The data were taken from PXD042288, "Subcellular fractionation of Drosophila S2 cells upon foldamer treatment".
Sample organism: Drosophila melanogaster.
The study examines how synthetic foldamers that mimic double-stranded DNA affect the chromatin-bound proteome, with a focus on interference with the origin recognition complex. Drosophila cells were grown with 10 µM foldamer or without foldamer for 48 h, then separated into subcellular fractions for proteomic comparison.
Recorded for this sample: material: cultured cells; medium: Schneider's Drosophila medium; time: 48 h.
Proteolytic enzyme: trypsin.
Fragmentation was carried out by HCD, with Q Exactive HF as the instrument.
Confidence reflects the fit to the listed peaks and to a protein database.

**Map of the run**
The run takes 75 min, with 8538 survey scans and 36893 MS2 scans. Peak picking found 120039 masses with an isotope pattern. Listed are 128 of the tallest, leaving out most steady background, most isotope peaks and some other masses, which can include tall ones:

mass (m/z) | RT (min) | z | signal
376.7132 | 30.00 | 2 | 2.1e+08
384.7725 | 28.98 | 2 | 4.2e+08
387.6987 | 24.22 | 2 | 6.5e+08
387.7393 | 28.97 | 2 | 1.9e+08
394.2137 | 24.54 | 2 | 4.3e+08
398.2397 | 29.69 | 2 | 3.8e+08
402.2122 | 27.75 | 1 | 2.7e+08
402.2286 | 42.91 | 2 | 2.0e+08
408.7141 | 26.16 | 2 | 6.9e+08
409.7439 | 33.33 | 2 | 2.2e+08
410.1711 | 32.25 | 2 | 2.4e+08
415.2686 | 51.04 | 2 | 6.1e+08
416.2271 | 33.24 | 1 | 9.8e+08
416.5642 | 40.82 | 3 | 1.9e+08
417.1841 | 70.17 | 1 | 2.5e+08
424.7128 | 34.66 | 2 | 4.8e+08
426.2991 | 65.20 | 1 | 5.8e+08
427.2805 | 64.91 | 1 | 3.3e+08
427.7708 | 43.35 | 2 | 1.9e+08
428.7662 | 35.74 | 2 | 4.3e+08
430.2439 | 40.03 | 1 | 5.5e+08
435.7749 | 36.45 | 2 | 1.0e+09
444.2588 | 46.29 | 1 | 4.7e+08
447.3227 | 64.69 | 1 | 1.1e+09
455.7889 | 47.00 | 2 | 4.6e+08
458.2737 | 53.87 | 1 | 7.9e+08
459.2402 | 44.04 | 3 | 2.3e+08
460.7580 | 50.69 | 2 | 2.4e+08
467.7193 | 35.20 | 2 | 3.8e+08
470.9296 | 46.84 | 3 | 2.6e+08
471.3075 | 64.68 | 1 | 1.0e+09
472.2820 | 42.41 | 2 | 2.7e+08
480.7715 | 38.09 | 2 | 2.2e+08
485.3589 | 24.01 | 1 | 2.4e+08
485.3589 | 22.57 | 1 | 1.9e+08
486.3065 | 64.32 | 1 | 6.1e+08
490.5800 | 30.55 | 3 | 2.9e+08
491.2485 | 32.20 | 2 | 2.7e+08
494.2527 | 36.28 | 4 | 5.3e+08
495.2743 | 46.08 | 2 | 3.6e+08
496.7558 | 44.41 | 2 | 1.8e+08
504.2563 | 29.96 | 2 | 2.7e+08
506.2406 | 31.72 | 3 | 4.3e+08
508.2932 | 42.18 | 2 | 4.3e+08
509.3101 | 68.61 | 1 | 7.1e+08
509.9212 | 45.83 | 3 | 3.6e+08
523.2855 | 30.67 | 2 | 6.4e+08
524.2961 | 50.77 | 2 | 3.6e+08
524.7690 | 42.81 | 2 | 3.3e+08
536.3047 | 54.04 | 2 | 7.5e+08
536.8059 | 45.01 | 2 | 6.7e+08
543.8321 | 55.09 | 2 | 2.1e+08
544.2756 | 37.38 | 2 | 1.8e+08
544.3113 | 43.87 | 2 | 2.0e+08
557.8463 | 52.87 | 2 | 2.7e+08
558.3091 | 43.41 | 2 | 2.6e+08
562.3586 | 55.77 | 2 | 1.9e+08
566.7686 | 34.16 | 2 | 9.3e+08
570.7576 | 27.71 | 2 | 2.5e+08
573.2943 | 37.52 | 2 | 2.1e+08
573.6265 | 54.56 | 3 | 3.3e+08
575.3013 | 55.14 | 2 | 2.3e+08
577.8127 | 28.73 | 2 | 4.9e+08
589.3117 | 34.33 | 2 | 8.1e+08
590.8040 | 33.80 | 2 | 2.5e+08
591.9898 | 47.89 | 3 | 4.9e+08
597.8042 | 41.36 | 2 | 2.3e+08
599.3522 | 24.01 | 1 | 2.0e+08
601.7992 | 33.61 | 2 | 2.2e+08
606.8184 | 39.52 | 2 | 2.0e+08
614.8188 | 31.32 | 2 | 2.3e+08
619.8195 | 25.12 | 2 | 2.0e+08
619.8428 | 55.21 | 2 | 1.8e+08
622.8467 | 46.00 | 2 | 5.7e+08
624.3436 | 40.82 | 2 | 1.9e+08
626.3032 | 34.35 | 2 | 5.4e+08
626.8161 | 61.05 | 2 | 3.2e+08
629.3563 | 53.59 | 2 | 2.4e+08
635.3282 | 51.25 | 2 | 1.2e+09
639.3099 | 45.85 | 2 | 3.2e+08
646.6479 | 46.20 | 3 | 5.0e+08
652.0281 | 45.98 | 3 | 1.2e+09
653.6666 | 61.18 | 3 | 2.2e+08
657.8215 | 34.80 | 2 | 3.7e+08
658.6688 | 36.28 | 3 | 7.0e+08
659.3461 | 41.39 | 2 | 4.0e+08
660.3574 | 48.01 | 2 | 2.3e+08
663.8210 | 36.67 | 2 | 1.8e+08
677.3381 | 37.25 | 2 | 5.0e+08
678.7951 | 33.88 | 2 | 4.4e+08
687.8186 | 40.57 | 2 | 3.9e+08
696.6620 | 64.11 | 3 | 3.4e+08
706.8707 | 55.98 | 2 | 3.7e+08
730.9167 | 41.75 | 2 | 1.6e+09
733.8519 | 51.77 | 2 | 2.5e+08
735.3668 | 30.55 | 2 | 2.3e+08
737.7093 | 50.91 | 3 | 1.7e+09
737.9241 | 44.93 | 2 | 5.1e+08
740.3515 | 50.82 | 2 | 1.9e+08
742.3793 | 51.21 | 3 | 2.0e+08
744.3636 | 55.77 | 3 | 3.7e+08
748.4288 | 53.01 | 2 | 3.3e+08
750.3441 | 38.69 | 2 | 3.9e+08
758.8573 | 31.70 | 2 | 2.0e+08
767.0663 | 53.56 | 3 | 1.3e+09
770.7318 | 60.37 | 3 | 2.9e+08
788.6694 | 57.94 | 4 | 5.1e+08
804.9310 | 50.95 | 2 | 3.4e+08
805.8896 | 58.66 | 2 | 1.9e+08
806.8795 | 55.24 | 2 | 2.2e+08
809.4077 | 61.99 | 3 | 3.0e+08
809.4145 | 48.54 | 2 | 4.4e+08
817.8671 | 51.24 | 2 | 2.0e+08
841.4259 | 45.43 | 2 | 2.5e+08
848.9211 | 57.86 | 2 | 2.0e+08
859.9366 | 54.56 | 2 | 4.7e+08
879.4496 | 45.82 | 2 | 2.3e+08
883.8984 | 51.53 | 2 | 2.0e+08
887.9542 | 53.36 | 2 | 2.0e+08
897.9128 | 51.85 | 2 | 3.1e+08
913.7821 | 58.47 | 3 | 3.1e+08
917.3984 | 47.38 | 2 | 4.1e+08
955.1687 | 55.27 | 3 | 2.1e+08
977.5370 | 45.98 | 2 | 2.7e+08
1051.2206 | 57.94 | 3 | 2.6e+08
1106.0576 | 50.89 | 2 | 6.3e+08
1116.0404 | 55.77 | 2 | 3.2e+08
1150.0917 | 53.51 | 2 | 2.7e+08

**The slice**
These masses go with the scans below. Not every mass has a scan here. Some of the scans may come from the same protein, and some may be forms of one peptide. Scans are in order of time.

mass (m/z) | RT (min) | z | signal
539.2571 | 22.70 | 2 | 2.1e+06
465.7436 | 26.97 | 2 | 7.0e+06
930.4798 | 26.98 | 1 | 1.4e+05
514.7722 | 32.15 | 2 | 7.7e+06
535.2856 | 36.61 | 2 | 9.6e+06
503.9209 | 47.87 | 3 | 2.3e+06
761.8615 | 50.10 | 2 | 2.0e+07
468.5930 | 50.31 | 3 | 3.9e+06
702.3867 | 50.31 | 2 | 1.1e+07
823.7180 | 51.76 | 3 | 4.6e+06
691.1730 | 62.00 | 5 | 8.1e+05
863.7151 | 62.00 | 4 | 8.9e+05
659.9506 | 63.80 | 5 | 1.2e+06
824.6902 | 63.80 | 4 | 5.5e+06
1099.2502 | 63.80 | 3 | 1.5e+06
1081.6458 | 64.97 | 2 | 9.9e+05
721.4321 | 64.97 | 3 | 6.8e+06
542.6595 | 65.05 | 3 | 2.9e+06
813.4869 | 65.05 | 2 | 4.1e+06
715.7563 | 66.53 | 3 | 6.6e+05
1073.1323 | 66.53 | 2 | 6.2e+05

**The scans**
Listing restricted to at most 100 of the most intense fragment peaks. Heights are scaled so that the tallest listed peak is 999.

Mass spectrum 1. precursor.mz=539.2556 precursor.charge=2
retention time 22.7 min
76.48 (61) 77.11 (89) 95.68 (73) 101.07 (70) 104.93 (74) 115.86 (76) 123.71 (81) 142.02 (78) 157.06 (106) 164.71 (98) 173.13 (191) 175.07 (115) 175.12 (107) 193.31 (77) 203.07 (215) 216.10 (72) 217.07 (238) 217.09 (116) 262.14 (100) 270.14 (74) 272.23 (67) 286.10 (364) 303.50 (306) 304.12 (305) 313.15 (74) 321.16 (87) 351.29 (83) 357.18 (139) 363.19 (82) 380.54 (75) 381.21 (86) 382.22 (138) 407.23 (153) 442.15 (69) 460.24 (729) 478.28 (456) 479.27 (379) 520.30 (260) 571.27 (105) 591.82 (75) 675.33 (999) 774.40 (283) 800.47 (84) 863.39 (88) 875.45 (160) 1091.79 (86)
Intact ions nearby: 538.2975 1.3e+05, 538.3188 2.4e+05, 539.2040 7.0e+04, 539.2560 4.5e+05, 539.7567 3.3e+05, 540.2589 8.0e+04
Matches:
1) SDTVSQPTDK: 0.99
From: LD34157p (Dmel\CG10184, Q9VCK6)
Marked peaks: y2 at 262.14 | y3 at 363.19 | y4 at 460.24 | y6 at 675.33 | y7 at 774.40 | y8 at 875.45 | b2 at 203.07 | b3 at 304.12 | y5-NH3 at 571.27 | b3-H2O at 286.10 | a2 at 175.07 | int. SQ at 216.10 | int. SQP at 313.15 | Q immonium at 101.07

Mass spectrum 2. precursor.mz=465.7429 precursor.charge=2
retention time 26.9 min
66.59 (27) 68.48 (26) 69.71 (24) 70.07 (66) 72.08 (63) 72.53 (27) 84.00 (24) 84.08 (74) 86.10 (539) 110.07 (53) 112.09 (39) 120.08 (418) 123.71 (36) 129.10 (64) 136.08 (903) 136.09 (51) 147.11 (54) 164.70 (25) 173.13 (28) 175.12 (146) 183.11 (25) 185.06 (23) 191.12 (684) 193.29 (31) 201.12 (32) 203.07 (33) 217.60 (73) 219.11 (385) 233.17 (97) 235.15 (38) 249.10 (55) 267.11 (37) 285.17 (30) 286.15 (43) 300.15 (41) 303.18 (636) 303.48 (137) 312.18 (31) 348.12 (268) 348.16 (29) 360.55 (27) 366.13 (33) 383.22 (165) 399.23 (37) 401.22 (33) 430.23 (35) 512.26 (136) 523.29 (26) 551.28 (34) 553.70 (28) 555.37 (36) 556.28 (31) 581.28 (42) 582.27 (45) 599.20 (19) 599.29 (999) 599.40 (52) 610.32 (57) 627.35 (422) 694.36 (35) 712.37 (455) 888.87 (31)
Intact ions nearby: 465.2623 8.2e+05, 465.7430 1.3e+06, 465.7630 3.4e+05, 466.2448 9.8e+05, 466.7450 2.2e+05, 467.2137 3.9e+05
Matches:
1) AFISEAHR: 0.99
From: LD34157p (Dmel\CG10184, Q9VCK6)
Marked peaks: y1 at 175.12 | y2 at 312.18 | y3 at 383.22 | y4 at 512.26 | y5 at 599.29 | y5 2+ at 300.15 | y6 at 712.37 | y7 2+ at 430.23 | b2 at 219.11 | y5-H2O at 581.28 | y5-NH3 at 582.27 | y6-H2O at 694.36 | b4-H2O at 401.22 | a2 at 191.12 | int. IS-CO at 173.13 | int. IS-H2O at 183.11 | int. IS at 201.12 | L/I immonium at 86.10 | H immonium at 110.07 | R-NH3 immonium at 112.09 | F immonium at 120.08

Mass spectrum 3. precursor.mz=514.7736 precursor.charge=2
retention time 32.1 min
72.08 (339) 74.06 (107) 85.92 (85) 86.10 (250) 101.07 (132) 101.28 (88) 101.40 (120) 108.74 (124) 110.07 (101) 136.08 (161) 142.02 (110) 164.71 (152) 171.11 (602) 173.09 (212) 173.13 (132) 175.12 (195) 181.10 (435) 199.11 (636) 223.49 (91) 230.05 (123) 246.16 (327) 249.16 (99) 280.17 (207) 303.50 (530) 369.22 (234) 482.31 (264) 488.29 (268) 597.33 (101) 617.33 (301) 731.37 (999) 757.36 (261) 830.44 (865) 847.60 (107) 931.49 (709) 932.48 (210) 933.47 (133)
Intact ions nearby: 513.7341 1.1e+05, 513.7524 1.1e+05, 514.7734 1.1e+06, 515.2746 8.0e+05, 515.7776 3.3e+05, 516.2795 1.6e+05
Matches:
1) PTVNELEAR: 0.99
From: LD34157p (Dmel\CG10184, Q9VCK6)
Marked peaks: y1 at 175.12 | y2 at 246.16 | y4 at 488.29 | y5 at 617.33 | y6 at 731.37 | y7 at 830.44 | y8 at 931.49 | b2 at 199.11 | b2-H2O at 181.10 | b3-H2O at 280.17 | a2 at 171.11 | V immonium at 72.08 | T immonium at 74.06 | L/I immonium at 86.10

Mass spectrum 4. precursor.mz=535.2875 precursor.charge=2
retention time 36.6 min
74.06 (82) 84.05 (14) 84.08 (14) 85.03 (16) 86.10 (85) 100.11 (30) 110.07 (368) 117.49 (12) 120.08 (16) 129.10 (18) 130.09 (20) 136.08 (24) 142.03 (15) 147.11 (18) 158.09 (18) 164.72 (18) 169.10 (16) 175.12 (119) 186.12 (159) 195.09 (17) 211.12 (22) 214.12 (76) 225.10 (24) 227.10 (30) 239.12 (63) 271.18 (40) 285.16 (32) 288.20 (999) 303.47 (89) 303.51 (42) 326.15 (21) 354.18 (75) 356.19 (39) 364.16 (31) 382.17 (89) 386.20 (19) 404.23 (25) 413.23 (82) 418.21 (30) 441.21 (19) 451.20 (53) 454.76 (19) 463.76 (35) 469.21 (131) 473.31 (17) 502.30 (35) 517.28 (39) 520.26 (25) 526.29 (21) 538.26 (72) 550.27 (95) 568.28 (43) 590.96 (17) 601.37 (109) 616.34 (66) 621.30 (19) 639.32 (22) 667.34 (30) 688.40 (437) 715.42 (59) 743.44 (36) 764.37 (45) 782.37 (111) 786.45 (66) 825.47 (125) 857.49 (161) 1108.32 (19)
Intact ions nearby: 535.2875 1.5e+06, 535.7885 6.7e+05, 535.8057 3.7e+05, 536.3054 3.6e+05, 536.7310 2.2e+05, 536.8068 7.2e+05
Matches:
1) (ac)-TTHSVVDLR: 0.99
From: LD34157p (Dmel\CG10184, Q9VCK6)
Marked peaks: y1 at 175.12 | y2 at 288.20 | y4 at 502.30 | y5 at 601.37 | y6 at 688.40 | y7 at 825.47 | y7 2+ at 413.23 | y8 2+ at 463.76 | b3 at 382.17 | b4 at 469.21 | b5 at 568.28 | b6 at 667.34 | b7 at 782.37 | y1-NH3 at 158.09 | y2-NH3 at 271.18 | y3-NH3 at 386.20 | y7-H2O 2+ at 404.23 | y8-H2O 2+ at 454.76 | b2-H2O at 227.10 | b3-H2O at 364.16 | b4-H2O at 451.20 | b5-H2O at 550.27 | b7-H2O at 764.37 | a3 at 354.18 | a4 at 441.21 | precursor-H2O 2+ at 526.29 | int. TH-CO at 211.12 | int. HS at 225.10 | int. TH at 239.12 | int. THS at 326.15 | T immonium at 74.06 | L/I immonium at 86.10 | H immonium at 110.07
Looks chimeric with: NVAAVVVGADR, 2+, precursor 535.80. Ions: b2 at 214.12 | b3 at 285.16 | b4 at 356.19 | y4 at 418.21 | y6 at 616.34 | y8 at 786.45 | y9 at 857.49

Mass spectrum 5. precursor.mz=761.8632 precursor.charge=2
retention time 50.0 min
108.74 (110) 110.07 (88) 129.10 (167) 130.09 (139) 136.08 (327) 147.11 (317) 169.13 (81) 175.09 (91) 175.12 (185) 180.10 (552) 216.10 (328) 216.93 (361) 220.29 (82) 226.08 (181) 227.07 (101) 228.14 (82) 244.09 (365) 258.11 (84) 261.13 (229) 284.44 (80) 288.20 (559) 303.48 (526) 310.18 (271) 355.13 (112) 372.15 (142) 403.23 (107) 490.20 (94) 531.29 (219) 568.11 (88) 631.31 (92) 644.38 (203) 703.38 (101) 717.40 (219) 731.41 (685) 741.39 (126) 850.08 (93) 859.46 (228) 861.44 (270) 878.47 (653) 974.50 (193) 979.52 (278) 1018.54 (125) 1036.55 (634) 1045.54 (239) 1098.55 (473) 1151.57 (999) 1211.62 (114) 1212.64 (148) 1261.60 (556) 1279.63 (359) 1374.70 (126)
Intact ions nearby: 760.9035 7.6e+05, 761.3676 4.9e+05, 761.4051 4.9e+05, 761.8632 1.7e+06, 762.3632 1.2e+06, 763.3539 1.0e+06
Matches:
1) NEQDGTFSLQDLR: 0.99
From: LD34157p (Dmel\CG10184, Q9VCK6)
Marked peaks: y1 at 175.12 | y2 at 288.20 | y3 at 403.23 | y4 at 531.29 | y5 at 644.38 | y6 at 731.41 | y7 at 878.47 | y8 at 979.52 | y9 at 1036.55 | y10 at 1151.57 | y11 at 1279.63 | b2 at 244.09 | b3 at 372.15 | y7-NH3 at 861.44 | y9-H2O at 1018.54 | y11-H2O 2+ at 631.31 | b2-H2O at 226.08 | b2-NH3 at 227.07 | b3-NH3 at 355.13 | a2 at 216.10 | int. EQ at 258.11

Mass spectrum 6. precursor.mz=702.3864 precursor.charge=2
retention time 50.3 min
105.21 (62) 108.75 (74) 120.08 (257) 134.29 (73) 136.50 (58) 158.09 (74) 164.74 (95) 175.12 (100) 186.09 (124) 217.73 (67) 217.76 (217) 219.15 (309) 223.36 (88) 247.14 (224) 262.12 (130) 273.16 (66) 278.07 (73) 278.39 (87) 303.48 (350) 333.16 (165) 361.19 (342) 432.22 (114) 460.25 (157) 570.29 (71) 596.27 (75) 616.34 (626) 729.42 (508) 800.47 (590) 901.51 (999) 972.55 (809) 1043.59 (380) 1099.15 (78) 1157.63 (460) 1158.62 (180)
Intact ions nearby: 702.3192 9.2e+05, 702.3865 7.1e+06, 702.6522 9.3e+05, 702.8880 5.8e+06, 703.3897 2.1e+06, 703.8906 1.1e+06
Matches:
1) VFNAATALGVGVER: 0.99
From: LD34157p (Dmel\CG10184, Q9VCK6)
Marked peaks: y1 at 175.12 | y4 at 460.25 | y6 at 616.34 | y7 at 729.42 | y8 at 800.47 | y9 at 901.51 | y10 at 972.55 | y11 at 1043.59 | y12 at 1157.63 | b2 at 247.14 | b3 at 361.19 | b4 at 432.22 | y1-NH3 at 158.09 | a2 at 219.15 | int. NA at 186.09 | int. FN at 262.12 | int. FNA at 333.16 | F immonium at 120.08

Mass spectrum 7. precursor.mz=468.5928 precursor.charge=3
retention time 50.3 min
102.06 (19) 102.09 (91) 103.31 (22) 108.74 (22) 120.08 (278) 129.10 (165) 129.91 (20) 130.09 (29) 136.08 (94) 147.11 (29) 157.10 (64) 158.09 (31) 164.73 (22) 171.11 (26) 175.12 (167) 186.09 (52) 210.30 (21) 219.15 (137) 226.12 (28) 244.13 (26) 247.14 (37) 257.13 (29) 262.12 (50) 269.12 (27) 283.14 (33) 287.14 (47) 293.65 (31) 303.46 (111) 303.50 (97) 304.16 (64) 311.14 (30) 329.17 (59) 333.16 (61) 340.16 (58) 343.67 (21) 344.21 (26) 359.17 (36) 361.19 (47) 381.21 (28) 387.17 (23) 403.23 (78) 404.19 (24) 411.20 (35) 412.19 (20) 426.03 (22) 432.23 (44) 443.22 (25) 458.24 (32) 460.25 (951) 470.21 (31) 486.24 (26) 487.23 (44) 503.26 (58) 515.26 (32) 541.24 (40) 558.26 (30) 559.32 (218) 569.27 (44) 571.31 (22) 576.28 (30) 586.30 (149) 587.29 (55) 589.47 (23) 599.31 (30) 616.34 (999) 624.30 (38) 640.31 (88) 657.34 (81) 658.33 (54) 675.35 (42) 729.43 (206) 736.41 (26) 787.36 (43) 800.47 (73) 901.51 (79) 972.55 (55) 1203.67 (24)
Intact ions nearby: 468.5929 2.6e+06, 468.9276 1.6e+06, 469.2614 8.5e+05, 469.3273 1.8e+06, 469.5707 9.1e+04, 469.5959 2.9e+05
Same neutral mass as scan 6, in a different charge state and at about the same time. The peaks in common include that scan's b4, y1, y4, y6, y7, y8, y9 and y10.
Matches:
1) VFNAATALGVGVER: 0.99
From: LD34157p (Dmel\CG10184, Q9VCK6)
Marked peaks: y1 at 175.12 | y2 at 304.16 | y3 at 403.23 | y4 at 460.25 | y5 at 559.32 | y6 at 616.34 | y7 at 729.43 | y8 at 800.47 | y9 at 901.51 | y10 at 972.55 | b2 at 247.14 | b3 at 361.19 | b4 at 432.23 | b5 at 503.26 | b7 at 675.35 | y1-NH3 at 158.09 | y2-NH3 at 287.14 | y4-NH3 at 443.22 | y6-NH3 at 599.31 | b5-NH3 at 486.24 | b6-H2O at 586.30 | b6-NH3 at 587.29 | b7-H2O at 657.34 | b7-NH3 at 658.33 | a2 at 219.15 | int. GV-CO at 129.10 | int. GV at 157.10 | int. LG at 171.11 | int. NA at 186.09 | int. AAT-H2O at 226.12 | int. AAT at 244.13 | int. NAA at 257.13 | int. FN at 262.12 | int. FNA at 333.16 | E immonium at 102.06 | F immonium at 120.08

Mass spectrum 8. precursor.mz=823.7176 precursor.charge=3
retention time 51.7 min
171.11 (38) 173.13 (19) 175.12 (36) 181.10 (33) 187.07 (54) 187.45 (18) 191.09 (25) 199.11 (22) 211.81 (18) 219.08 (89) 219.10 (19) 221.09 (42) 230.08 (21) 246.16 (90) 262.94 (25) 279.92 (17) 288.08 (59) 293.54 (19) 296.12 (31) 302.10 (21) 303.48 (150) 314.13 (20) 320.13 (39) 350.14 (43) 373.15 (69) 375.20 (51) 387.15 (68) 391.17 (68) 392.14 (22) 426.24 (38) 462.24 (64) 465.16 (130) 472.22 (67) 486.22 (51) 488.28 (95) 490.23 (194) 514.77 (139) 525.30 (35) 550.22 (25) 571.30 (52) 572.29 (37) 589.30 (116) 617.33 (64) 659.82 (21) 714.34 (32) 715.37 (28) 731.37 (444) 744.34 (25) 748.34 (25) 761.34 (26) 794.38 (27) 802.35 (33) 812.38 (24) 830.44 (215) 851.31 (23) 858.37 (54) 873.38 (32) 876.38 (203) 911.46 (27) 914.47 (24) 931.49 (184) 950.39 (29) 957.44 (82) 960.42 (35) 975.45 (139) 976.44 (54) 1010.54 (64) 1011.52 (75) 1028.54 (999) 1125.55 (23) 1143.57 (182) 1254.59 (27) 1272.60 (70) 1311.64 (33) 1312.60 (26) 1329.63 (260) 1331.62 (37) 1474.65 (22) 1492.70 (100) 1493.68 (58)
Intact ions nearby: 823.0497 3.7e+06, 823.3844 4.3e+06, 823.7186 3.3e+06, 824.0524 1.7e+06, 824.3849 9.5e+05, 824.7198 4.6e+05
Matches:
1) M(ox)ATAVVGDDVYGEDPTVNELEAR via the M+2 peak: 0.99
From: LD34157p (Dmel\CG10184, Q9VCK6)
Marked peaks: y1 at 175.12 | y2 at 246.16 | y3 at 375.20 | y4 at 488.28 | y5 at 617.33 | y6 at 731.37 | y7 at 830.44 | y8 at 931.49 | y9 at 1028.54 | y9 2+ at 514.77 | y10 at 1143.57 | y10 2+ at 572.29 | y11 at 1272.60 | y12 at 1329.63 | y13 at 1492.70 | b2 at 219.08 | b3 at 320.13 | b4 at 391.17 | b5 at 490.23 | b6 at 589.30 | b8 at 761.34 | b9 at 876.38 | b10 at 975.45 | y6-NH3 at 714.34 | y9-NH3 at 1011.52 | y10-H2O at 1125.55 | y11-H2O at 1254.59 | y12-NH3 at 1312.60 | b4-H2O at 373.15 | b5-CH4SO at 426.24 | b5-H2O at 472.22 | b6-H2O at 571.30 | b9-CH4SO at 812.38 | b9-H2O at 858.37 | b10-CH4SO at 911.46 | b10-H2O at 957.44 | a2 at 191.09 | a5 at 462.24 | int. AV at 171.11 | int. PT-H2O at 181.10 | int. GE at 187.07 | int. PT at 199.11 | int. YG at 221.09 | int. GDD at 288.08 | int. DPT-H2O at 296.12 | int. GED at 302.10 | int. DPT at 314.13 | int. YGE at 350.14 | int. VGDD at 387.15 | int. YGED at 465.16 | int. NELE at 486.22

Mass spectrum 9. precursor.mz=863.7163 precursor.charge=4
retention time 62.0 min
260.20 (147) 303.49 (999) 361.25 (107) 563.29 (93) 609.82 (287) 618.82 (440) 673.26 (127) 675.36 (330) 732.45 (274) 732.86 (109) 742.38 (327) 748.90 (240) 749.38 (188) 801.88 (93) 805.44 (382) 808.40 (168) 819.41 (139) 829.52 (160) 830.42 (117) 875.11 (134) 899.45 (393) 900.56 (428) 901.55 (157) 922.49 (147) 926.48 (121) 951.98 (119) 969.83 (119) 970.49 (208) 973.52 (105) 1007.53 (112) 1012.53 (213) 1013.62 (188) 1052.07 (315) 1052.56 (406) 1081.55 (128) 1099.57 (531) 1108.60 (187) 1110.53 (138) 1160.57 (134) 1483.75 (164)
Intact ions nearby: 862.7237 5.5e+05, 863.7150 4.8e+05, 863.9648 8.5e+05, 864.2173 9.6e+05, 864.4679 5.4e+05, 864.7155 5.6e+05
Matches:
1) RGTEALVGDLSHIFLYEQGGASHLAGVQLATLK: 0.90
From: LD34157p (Dmel\CG10184, Q9VCK6)
Marked peaks: y2 at 260.20 | y3 at 361.25 | y8 at 829.52 | y9 at 900.56 | y10 at 1013.62 | y20 2+ at 1052.07 | y21 2+ at 1108.60 | b9 at 899.45 | b10 at 1012.53 | b11 at 1099.57 | b12 2+ at 618.82 | b13 2+ at 675.36 | b14 2+ at 748.90 | b15 2+ at 805.44 | b25 3+ at 875.11 | b28 3+ at 969.83 | b29 3+ at 1007.53 | b11-H2O at 1081.55 | b12-H2O 2+ at 609.82

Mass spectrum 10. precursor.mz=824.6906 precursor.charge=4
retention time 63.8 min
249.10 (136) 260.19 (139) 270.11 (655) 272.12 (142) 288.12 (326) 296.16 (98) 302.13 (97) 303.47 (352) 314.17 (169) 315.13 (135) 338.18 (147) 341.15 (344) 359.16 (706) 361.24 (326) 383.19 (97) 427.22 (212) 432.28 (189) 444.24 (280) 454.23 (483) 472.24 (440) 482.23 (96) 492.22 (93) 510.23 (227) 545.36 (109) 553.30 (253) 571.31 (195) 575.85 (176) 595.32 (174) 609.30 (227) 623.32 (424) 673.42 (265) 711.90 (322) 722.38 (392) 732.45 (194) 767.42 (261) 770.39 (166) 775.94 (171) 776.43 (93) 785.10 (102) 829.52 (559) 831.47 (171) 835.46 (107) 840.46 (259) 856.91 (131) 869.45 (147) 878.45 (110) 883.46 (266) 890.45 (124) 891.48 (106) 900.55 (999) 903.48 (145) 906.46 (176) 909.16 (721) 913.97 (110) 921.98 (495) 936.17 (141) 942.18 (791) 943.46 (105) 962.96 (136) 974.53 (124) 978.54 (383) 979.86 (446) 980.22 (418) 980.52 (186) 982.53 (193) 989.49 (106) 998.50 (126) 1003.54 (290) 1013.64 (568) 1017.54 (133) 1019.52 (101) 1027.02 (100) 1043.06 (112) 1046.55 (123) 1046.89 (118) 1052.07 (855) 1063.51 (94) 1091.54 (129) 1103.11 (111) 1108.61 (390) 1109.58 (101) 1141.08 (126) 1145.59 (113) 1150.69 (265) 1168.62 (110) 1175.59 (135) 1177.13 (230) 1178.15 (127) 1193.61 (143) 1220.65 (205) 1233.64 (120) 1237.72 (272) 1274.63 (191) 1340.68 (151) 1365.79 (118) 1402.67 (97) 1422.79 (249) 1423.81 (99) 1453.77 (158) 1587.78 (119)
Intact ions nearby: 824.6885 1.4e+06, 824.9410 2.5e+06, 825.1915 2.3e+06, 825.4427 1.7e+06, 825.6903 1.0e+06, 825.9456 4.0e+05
Relative to scan 9, the neutral mass is about 156.10 Da lighter. Recurring here: that scan's y2, y3, y8, y9, y10, y20 2+ and y21 2+. Moved by the same mass: scan 9's b11 to 943.46 (b10 here).
Matches:
1) GTEALVGDLSHIFLYEQGGASHLAGVQLATLK: 0.99
From: LD34157p (Dmel\CG10184, Q9VCK6)
Marked peaks: y2 at 260.19 | y3 at 361.24 | y4 at 432.28 | y5 at 545.36 | y6 at 673.42 | y8 at 829.52 | y9 at 900.55 | y10 at 1013.64 | y11 at 1150.69 | y11 2+ at 575.85 | y12 at 1237.72 | y14 at 1365.79 | y15 at 1422.79 | y15 2+ at 711.90 | y16 2+ at 775.94 | y17 2+ at 840.46 | y18 2+ at 921.98 | y19 2+ at 978.54 | y20 2+ at 1052.07 | y21 2+ at 1108.61 | y22 2+ at 1177.13 | y22 3+ at 785.10 | y23 2+ at 1220.65 | y26 3+ at 909.16 | y27 3+ at 942.18 | y28 3+ at 979.86 | y29 3+ at 1003.54 | y30 3+ at 1046.55 | b3 at 288.12 | b4 at 359.16 | b5 at 472.24 | b6 at 571.31 | b10 at 943.46 | b12 at 1193.61 | b13 at 1340.68 | b14 at 1453.77 | y16-NH3 2+ at 767.42 | y17-H2O 2+ at 831.47 | y20-H2O 2+ at 1043.06 | y22-NH3 2+ at 1168.62 | b3-H2O at 270.11 | b4-H2O at 341.15 | b5-H2O at 454.23 | b6-H2O at 553.30 | b12-H2O at 1175.59 | a5 at 444.24 | int. VGD at 272.12 | int. EAL-H2O at 296.16 | int. TEA at 302.13 | int. EAL at 314.17 | int. EQG at 315.13 | int. LSH at 338.18

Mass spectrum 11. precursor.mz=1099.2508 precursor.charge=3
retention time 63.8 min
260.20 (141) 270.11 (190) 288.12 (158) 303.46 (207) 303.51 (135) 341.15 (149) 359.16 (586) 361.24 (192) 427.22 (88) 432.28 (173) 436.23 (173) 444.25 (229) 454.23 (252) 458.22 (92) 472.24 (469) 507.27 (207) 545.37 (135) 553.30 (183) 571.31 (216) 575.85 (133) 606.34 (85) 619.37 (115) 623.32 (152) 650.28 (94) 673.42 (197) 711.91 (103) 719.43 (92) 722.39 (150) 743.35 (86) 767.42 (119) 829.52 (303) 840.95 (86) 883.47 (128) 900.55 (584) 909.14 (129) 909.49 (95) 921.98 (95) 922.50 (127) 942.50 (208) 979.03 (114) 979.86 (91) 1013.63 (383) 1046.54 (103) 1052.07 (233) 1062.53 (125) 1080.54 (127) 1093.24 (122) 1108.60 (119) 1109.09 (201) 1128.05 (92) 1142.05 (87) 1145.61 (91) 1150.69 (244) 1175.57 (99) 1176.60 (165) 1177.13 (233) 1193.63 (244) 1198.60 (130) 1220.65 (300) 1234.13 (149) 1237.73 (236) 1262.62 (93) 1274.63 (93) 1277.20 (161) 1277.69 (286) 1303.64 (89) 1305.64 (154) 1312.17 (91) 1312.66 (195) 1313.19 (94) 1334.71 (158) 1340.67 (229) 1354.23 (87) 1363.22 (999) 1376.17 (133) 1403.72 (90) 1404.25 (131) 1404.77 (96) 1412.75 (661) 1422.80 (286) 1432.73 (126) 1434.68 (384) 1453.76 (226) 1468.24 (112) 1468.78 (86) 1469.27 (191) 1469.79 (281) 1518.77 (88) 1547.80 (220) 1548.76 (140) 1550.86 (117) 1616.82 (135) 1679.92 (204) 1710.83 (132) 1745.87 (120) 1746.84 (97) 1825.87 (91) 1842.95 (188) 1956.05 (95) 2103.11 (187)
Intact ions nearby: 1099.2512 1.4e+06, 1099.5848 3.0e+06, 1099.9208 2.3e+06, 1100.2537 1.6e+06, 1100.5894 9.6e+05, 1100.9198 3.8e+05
Same neutral mass as scan 10, at another charge and at about the same time. The peaks in common include scan 10's y12, y15, y15 2+, y18 2+, y20 2+, y21 2+, y22 2+ and y23 2+.
Matches:
1) GTEALVGDLSHIFLYEQGGASHLAGVQLATLK: 0.99
From: LD34157p (Dmel\CG10184, Q9VCK6)
Marked peaks: y2 at 260.20 | y3 at 361.24 | y4 at 432.28 | y5 at 545.37 | y6 at 673.42 | y8 at 829.52 | y9 at 900.55 | y10 at 1013.63 | y11 at 1150.69 | y11 2+ at 575.85 | y12 at 1237.73 | y12 2+ at 619.37 | y15 at 1422.80 | y15 2+ at 711.91 | y16 at 1550.86 | y17 at 1679.92 | y18 at 1842.95 | y18 2+ at 921.98 | y19 at 1956.05 | y20 at 2103.11 | y20 2+ at 1052.07 | y21 2+ at 1108.60 | y22 2+ at 1177.13 | y23 2+ at 1220.65 | y24 2+ at 1277.20 | y25 2+ at 1334.71 | y26 2+ at 1363.22 | y27 2+ at 1412.75 | y28 2+ at 1469.27 | b3 at 288.12 | b4 at 359.16 | b5 at 472.24 | b6 at 571.31 | b8 at 743.35 | b11 at 1080.54 | b12 at 1193.63 | b13 at 1340.67 | b14 at 1453.76 | b15 at 1616.82 | b16 at 1745.87 | b22 2+ at 1142.05 | b23 2+ at 1198.60 | b24 2+ at 1234.13 | b25 2+ at 1262.62 | b26 2+ at 1312.17 | b27 2+ at 1376.17 | b28 2+ at 1432.73 | b29 2+ at 1468.24 | b30 2+ at 1518.77 | y15-H2O at 1404.77 | y16-NH3 2+ at 767.42 | y26-H2O 2+ at 1354.23 | y27-H2O 2+ at 1403.72 | y27-NH3 2+ at 1404.25 | b3-H2O at 270.11 | b4-H2O at 341.15 | b5-H2O at 454.23 | b6-H2O at 553.30 | b11-H2O at 1062.53 | b26-NH3 2+ at 1303.64 | a5 at 444.25 | precursor-H2O 3+ at 1093.24 | y24 2+ isotope at 1277.69 | b26 2+ isotope at 1312.66
Looks chimeric with: DGSLNYIEENDEVLVAGFGR, 2+, precursor 1099.03. Ions: y4 at 436.23 | y5 at 507.27 | y6 at 606.34 | y11 at 1176.60 | y12 at 1305.64 | y13 at 1434.68 | y15 at 1710.83

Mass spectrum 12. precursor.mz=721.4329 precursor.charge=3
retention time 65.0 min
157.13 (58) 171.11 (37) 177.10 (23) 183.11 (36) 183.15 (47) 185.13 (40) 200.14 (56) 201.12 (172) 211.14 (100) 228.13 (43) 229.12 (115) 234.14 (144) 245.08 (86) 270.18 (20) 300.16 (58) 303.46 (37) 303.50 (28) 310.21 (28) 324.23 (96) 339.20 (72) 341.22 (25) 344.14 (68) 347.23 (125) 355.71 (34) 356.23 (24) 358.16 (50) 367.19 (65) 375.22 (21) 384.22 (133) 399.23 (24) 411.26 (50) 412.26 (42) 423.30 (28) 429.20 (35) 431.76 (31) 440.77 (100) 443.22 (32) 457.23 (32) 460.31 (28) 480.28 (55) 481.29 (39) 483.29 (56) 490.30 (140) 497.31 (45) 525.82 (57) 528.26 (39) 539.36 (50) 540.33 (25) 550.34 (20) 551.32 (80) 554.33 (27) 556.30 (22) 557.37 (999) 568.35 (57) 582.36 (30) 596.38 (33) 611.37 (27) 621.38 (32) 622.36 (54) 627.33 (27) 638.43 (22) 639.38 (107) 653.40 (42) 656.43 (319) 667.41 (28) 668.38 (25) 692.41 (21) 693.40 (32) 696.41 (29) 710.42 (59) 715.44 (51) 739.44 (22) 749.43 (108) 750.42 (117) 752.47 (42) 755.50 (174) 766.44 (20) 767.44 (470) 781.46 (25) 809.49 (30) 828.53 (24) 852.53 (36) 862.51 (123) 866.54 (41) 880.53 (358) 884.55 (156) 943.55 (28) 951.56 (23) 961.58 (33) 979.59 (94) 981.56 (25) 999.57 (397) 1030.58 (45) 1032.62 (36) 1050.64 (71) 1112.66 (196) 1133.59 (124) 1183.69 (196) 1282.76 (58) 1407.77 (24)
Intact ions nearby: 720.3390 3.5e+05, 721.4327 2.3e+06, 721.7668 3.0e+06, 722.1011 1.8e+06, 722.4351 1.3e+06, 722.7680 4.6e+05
Matches:
1) QVGVLAAAGLVALDEVVPLLSK: 0.99
From: LD34157p (Dmel\CG10184, Q9VCK6)
Marked peaks: y2 at 234.14 | y3 at 347.23 | y4 at 460.31 | y5 at 557.37 | y6 at 656.43 | y7 at 755.50 | y8 at 884.55 | y9 at 999.57 | y10 at 1112.66 | y11 at 1183.69 | y12 at 1282.76 | b2 at 228.13 | b4 at 384.22 | b5 at 497.31 | b6 at 568.35 | b7 at 639.38 | b8 at 710.42 | b9 at 767.44 | b10 at 880.53 | b11 at 979.59 | y5-H2O at 539.36 | y5-H2O 2+ at 270.18 | y6-H2O at 638.43 | y8-H2O at 866.54 | y9-H2O at 981.56 | b4-NH3 at 367.19 | b5-NH3 at 480.28 | b6-H2O at 550.34 | b6-NH3 at 551.32 | b7-H2O at 621.38 | b7-NH3 at 622.36 | b8-H2O at 692.41 | b9-H2O at 749.43 | b9-NH3 at 750.42 | b10-H2O at 862.51 | b11-H2O at 961.58 | b12-H2O at 1032.62 | a2 at 200.14 | a4 at 356.23 | a10 at 852.53 | int. LA-CO at 157.13 | int. GL at 171.11 | int. LS-H2O at 183.11 | int. PL-CO at 183.15 | int. LA at 185.13 | int. LS at 201.12 | int. PL at 211.14 | int. LD at 229.12 | int. DE at 245.08 | int. ALD at 300.16 | int. VPL at 310.21 | int. PLL at 324.23 | int. GVLA at 341.22 | int. DEV at 344.14 | int. LDE at 358.16 | int. VALD at 399.23 | int. PLLS at 411.26 | int. ALDE at 429.20 | int. DEVV at 443.22 | int. LDEV at 457.23

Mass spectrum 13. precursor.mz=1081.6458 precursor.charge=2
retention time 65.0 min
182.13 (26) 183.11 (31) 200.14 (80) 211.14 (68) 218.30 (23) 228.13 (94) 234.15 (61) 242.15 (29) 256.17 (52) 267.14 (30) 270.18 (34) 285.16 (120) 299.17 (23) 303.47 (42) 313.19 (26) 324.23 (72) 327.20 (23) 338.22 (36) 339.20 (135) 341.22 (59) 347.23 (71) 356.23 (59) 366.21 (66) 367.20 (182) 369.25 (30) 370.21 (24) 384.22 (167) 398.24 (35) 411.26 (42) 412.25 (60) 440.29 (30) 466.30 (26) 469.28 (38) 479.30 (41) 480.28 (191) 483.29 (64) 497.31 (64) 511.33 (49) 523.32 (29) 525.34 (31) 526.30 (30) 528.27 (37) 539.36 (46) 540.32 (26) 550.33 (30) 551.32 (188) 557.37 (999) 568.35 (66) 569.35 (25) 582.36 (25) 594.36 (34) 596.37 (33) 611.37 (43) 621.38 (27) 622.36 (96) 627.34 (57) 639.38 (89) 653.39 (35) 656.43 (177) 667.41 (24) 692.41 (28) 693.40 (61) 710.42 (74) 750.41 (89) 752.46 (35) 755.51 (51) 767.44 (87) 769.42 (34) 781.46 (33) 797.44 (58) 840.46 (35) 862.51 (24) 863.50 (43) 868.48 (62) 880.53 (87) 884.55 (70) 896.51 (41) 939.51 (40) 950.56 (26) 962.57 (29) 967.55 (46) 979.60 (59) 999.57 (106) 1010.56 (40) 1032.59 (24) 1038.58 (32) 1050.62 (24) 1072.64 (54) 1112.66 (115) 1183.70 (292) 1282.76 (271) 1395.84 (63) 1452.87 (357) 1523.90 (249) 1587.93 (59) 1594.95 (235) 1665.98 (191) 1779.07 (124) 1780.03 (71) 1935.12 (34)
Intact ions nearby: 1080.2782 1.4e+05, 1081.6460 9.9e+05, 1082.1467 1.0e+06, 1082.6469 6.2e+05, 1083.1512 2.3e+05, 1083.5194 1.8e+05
The same neutral mass as scan 12, at another charge and at about the same time. Recurring here: that scan's y5, y6, y7, y8, y9, y10, y11 and y12.
Matches:
1) QVGVLAAAGLVALDEVVPLLSK: 0.99
From: LD34157p (Dmel\CG10184, Q9VCK6)
Marked peaks: y2 at 234.15 | y3 at 347.23 | y5 at 557.37 | y6 at 656.43 | y7 at 755.51 | y8 at 884.55 | y9 at 999.57 | y10 at 1112.66 | y11 at 1183.70 | y12 at 1282.76 | y13 at 1395.84 | y14 at 1452.87 | y15 at 1523.90 | y16 at 1594.95 | y17 at 1665.98 | y18 at 1779.07 | b2 at 228.13 | b3 at 285.16 | b4 at 384.22 | b5 at 497.31 | b6 at 568.35 | b7 at 639.38 | b8 at 710.42 | b9 at 767.44 | b10 at 880.53 | b11 at 979.60 | b12 at 1050.62 | y5-H2O at 539.36 | b3-H2O at 267.14 | b4-H2O at 366.21 | b4-NH3 at 367.20 | b5-H2O at 479.30 | b5-NH3 at 480.28 | b6-H2O at 550.33 | b6-NH3 at 551.32 | b7-H2O at 621.38 | b7-NH3 at 622.36 | b8-H2O at 692.41 | b8-NH3 at 693.40 | b9-NH3 at 750.41 | b10-H2O at 862.51 | b10-NH3 at 863.50 | b11-NH3 at 962.57 | b17-H2O at 1587.93 | a2 at 200.14 | a4 at 356.23 | precursor-H2O 2+ at 1072.64 | int. PL at 211.14 | int. AGL at 242.15 | int. VGV at 256.17 | int. GVL at 270.18 | int. AAGL at 313.19 | int. PLL at 324.23 | int. LAAA at 327.20 | int. GVLA at 341.22 | int. VGVL at 369.25 | int. PLLS at 411.26

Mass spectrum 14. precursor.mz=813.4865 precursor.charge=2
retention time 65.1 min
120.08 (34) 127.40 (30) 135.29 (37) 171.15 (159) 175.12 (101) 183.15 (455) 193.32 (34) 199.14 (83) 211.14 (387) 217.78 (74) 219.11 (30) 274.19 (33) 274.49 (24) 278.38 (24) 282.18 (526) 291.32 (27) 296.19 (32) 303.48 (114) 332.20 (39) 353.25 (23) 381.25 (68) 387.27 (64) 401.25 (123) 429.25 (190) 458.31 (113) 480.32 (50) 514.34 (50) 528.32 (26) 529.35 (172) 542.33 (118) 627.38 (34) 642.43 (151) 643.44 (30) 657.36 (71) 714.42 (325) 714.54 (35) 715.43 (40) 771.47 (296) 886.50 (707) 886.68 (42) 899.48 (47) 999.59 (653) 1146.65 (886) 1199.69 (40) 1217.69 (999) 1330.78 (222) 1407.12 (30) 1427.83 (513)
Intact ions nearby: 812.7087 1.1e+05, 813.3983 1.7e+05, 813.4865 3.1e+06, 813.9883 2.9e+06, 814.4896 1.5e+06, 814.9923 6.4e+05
Matches:
1) VVPLAFLDELAALVR: 0.99
From: LD34157p (Dmel\CG10184, Q9VCK6)
Marked peaks: y1 at 175.12 | y2 at 274.19 | y3 at 387.27 | y4 at 458.31 | y5 at 529.35 | y6 at 642.43 | y7 at 771.47 | y8 at 886.50 | y9 at 999.59 | y10 at 1146.65 | y11 at 1217.69 | y12 at 1330.78 | y13 at 1427.83 | y13 2+ at 714.42 | b2 at 199.14 | b3 at 296.19 | b5 at 480.32 | b6 at 627.38 | a2 at 171.15 | int. PL-CO at 183.15 | int. PL at 211.14 | int. AF at 219.11 | int. PLA at 282.18 | int. LAF at 332.20 | int. VPLA at 381.25 | int. PLAF at 429.25 | int. PLAFL at 542.33 | int. PLAFLD at 657.36 | F immonium at 120.08

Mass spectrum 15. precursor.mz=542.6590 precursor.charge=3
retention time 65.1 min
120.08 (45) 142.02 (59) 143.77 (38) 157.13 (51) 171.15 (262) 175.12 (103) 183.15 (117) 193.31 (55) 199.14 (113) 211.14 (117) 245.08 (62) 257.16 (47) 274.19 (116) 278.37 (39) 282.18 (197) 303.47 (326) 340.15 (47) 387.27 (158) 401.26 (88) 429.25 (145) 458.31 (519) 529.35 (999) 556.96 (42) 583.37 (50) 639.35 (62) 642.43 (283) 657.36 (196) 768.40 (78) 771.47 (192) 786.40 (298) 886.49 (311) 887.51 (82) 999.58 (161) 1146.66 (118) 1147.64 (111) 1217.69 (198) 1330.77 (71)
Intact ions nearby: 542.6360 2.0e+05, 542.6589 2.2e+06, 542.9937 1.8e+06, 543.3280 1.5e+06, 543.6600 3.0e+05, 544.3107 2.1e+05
The same neutral mass as scan 14, in a different charge state and at about the same time. Recurring here: scan 14's y5, y6, y7, y8, y9, y10, y11 and y12.
Matches:
1) VVPLAFLDELAALVR: 0.99
From: LD34157p (Dmel\CG10184, Q9VCK6)
Marked peaks: y1 at 175.12 | y2 at 274.19 | y3 at 387.27 | y4 at 458.31 | y5 at 529.35 | y6 at 642.43 | y7 at 771.47 | y8 at 886.49 | y9 at 999.58 | y10 at 1146.66 | y11 at 1217.69 | y12 at 1330.77 | b2 at 199.14 | y2-NH3 at 257.16 | a2 at 171.15 | int. PL-CO at 183.15 | int. PL at 211.14 | int. DE at 245.08 | int. PLA at 282.18 | int. PLAF at 429.25 | int. PLAFLD at 657.36 | F immonium at 120.08

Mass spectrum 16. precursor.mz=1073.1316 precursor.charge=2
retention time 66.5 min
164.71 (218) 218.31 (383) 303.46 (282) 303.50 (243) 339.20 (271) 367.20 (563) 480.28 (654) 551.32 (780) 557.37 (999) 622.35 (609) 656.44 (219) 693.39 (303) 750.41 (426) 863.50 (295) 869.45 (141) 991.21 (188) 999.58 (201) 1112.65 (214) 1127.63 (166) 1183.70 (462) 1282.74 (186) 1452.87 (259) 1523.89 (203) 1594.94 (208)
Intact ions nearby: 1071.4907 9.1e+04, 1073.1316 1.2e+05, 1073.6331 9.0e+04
Against scan 12, the neutral mass is about 17.03 Da lighter. Shared peaks include scan 12's y5, y6, y9, y10, y11 and y12. Shifted by that mass: that scan's b4 to 367.20, b5 to 480.28, b6 to 551.32, b7 to 622.35, b8 to 693.39.
Matches:
1) (pyro)-QVGVLAAAGLVALDEVVPLLSK: 0.99
From: LD34157p (Dmel\CG10184, Q9VCK6)
Marked peaks: y5 at 557.37 | y6 at 656.44 | y9 at 999.58 | y10 at 1112.65 | y11 at 1183.70 | y12 at 1282.74 | y14 at 1452.87 | y15 at 1523.89 | y16 at 1594.94 | b4 at 367.20 | b5 at 480.28 | b6 at 551.32 | b7 at 622.35 | b8 at 693.39 | b9 at 750.41 | b10 at 863.50 | a4 at 339.20

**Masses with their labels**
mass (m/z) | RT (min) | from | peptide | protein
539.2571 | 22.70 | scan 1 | SDTVSQPTDK | LD34157p (Q9VCK6)
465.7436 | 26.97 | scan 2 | AFISEAHR | LD34157p (Q9VCK6)
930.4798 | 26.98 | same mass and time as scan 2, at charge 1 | AFISEAHR | LD34157p (Q9VCK6)
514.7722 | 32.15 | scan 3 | PTVNELEAR | LD34157p (Q9VCK6)
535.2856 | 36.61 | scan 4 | (ac)-TTHSVVDLR | LD34157p (Q9VCK6)
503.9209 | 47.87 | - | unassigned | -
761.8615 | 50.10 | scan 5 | NEQDGTFSLQDLR | LD34157p (Q9VCK6)
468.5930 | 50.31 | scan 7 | VFNAATALGVGVER | LD34157p (Q9VCK6)
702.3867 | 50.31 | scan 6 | VFNAATALGVGVER | LD34157p (Q9VCK6)
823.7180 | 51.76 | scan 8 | M(ox)ATAVVGDDVYGEDPTVNELEAR via the M+2 peak | LD34157p (Q9VCK6)
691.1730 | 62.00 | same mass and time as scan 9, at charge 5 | RGTEALVGDLSHIFLYEQGGASHLAGVQLATLK | LD34157p (Q9VCK6)
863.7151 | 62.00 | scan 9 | RGTEALVGDLSHIFLYEQGGASHLAGVQLATLK | LD34157p (Q9VCK6)
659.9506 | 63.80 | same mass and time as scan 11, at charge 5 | GTEALVGDLSHIFLYEQGGASHLAGVQLATLK | LD34157p (Q9VCK6)
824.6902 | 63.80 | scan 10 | GTEALVGDLSHIFLYEQGGASHLAGVQLATLK | LD34157p (Q9VCK6)
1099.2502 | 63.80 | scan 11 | GTEALVGDLSHIFLYEQGGASHLAGVQLATLK | LD34157p (Q9VCK6)
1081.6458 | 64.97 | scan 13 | QVGVLAAAGLVALDEVVPLLSK | LD34157p (Q9VCK6)
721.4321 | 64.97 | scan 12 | QVGVLAAAGLVALDEVVPLLSK | LD34157p (Q9VCK6)
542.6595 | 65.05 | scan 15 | VVPLAFLDELAALVR | LD34157p (Q9VCK6)
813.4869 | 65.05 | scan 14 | VVPLAFLDELAALVR | LD34157p (Q9VCK6)
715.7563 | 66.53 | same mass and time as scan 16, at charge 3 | (pyro)-QVGVLAAAGLVALDEVVPLLSK | LD34157p (Q9VCK6)
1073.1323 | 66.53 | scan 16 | (pyro)-QVGVLAAAGLVALDEVVPLLSK | LD34157p (Q9VCK6)

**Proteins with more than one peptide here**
- Scans 1, 2, 3, 4, 5, 6, 7, 8, 9, 10, 11, 12, 13, 14, 15 and 16: 11 peptides of LD34157p (Dmel\CG10184, Q9VCK6). These scans cover residues 2-20, 25-47, 78-123, 152-166, 186-199, 228-235 and 246-267 of its 383 residues.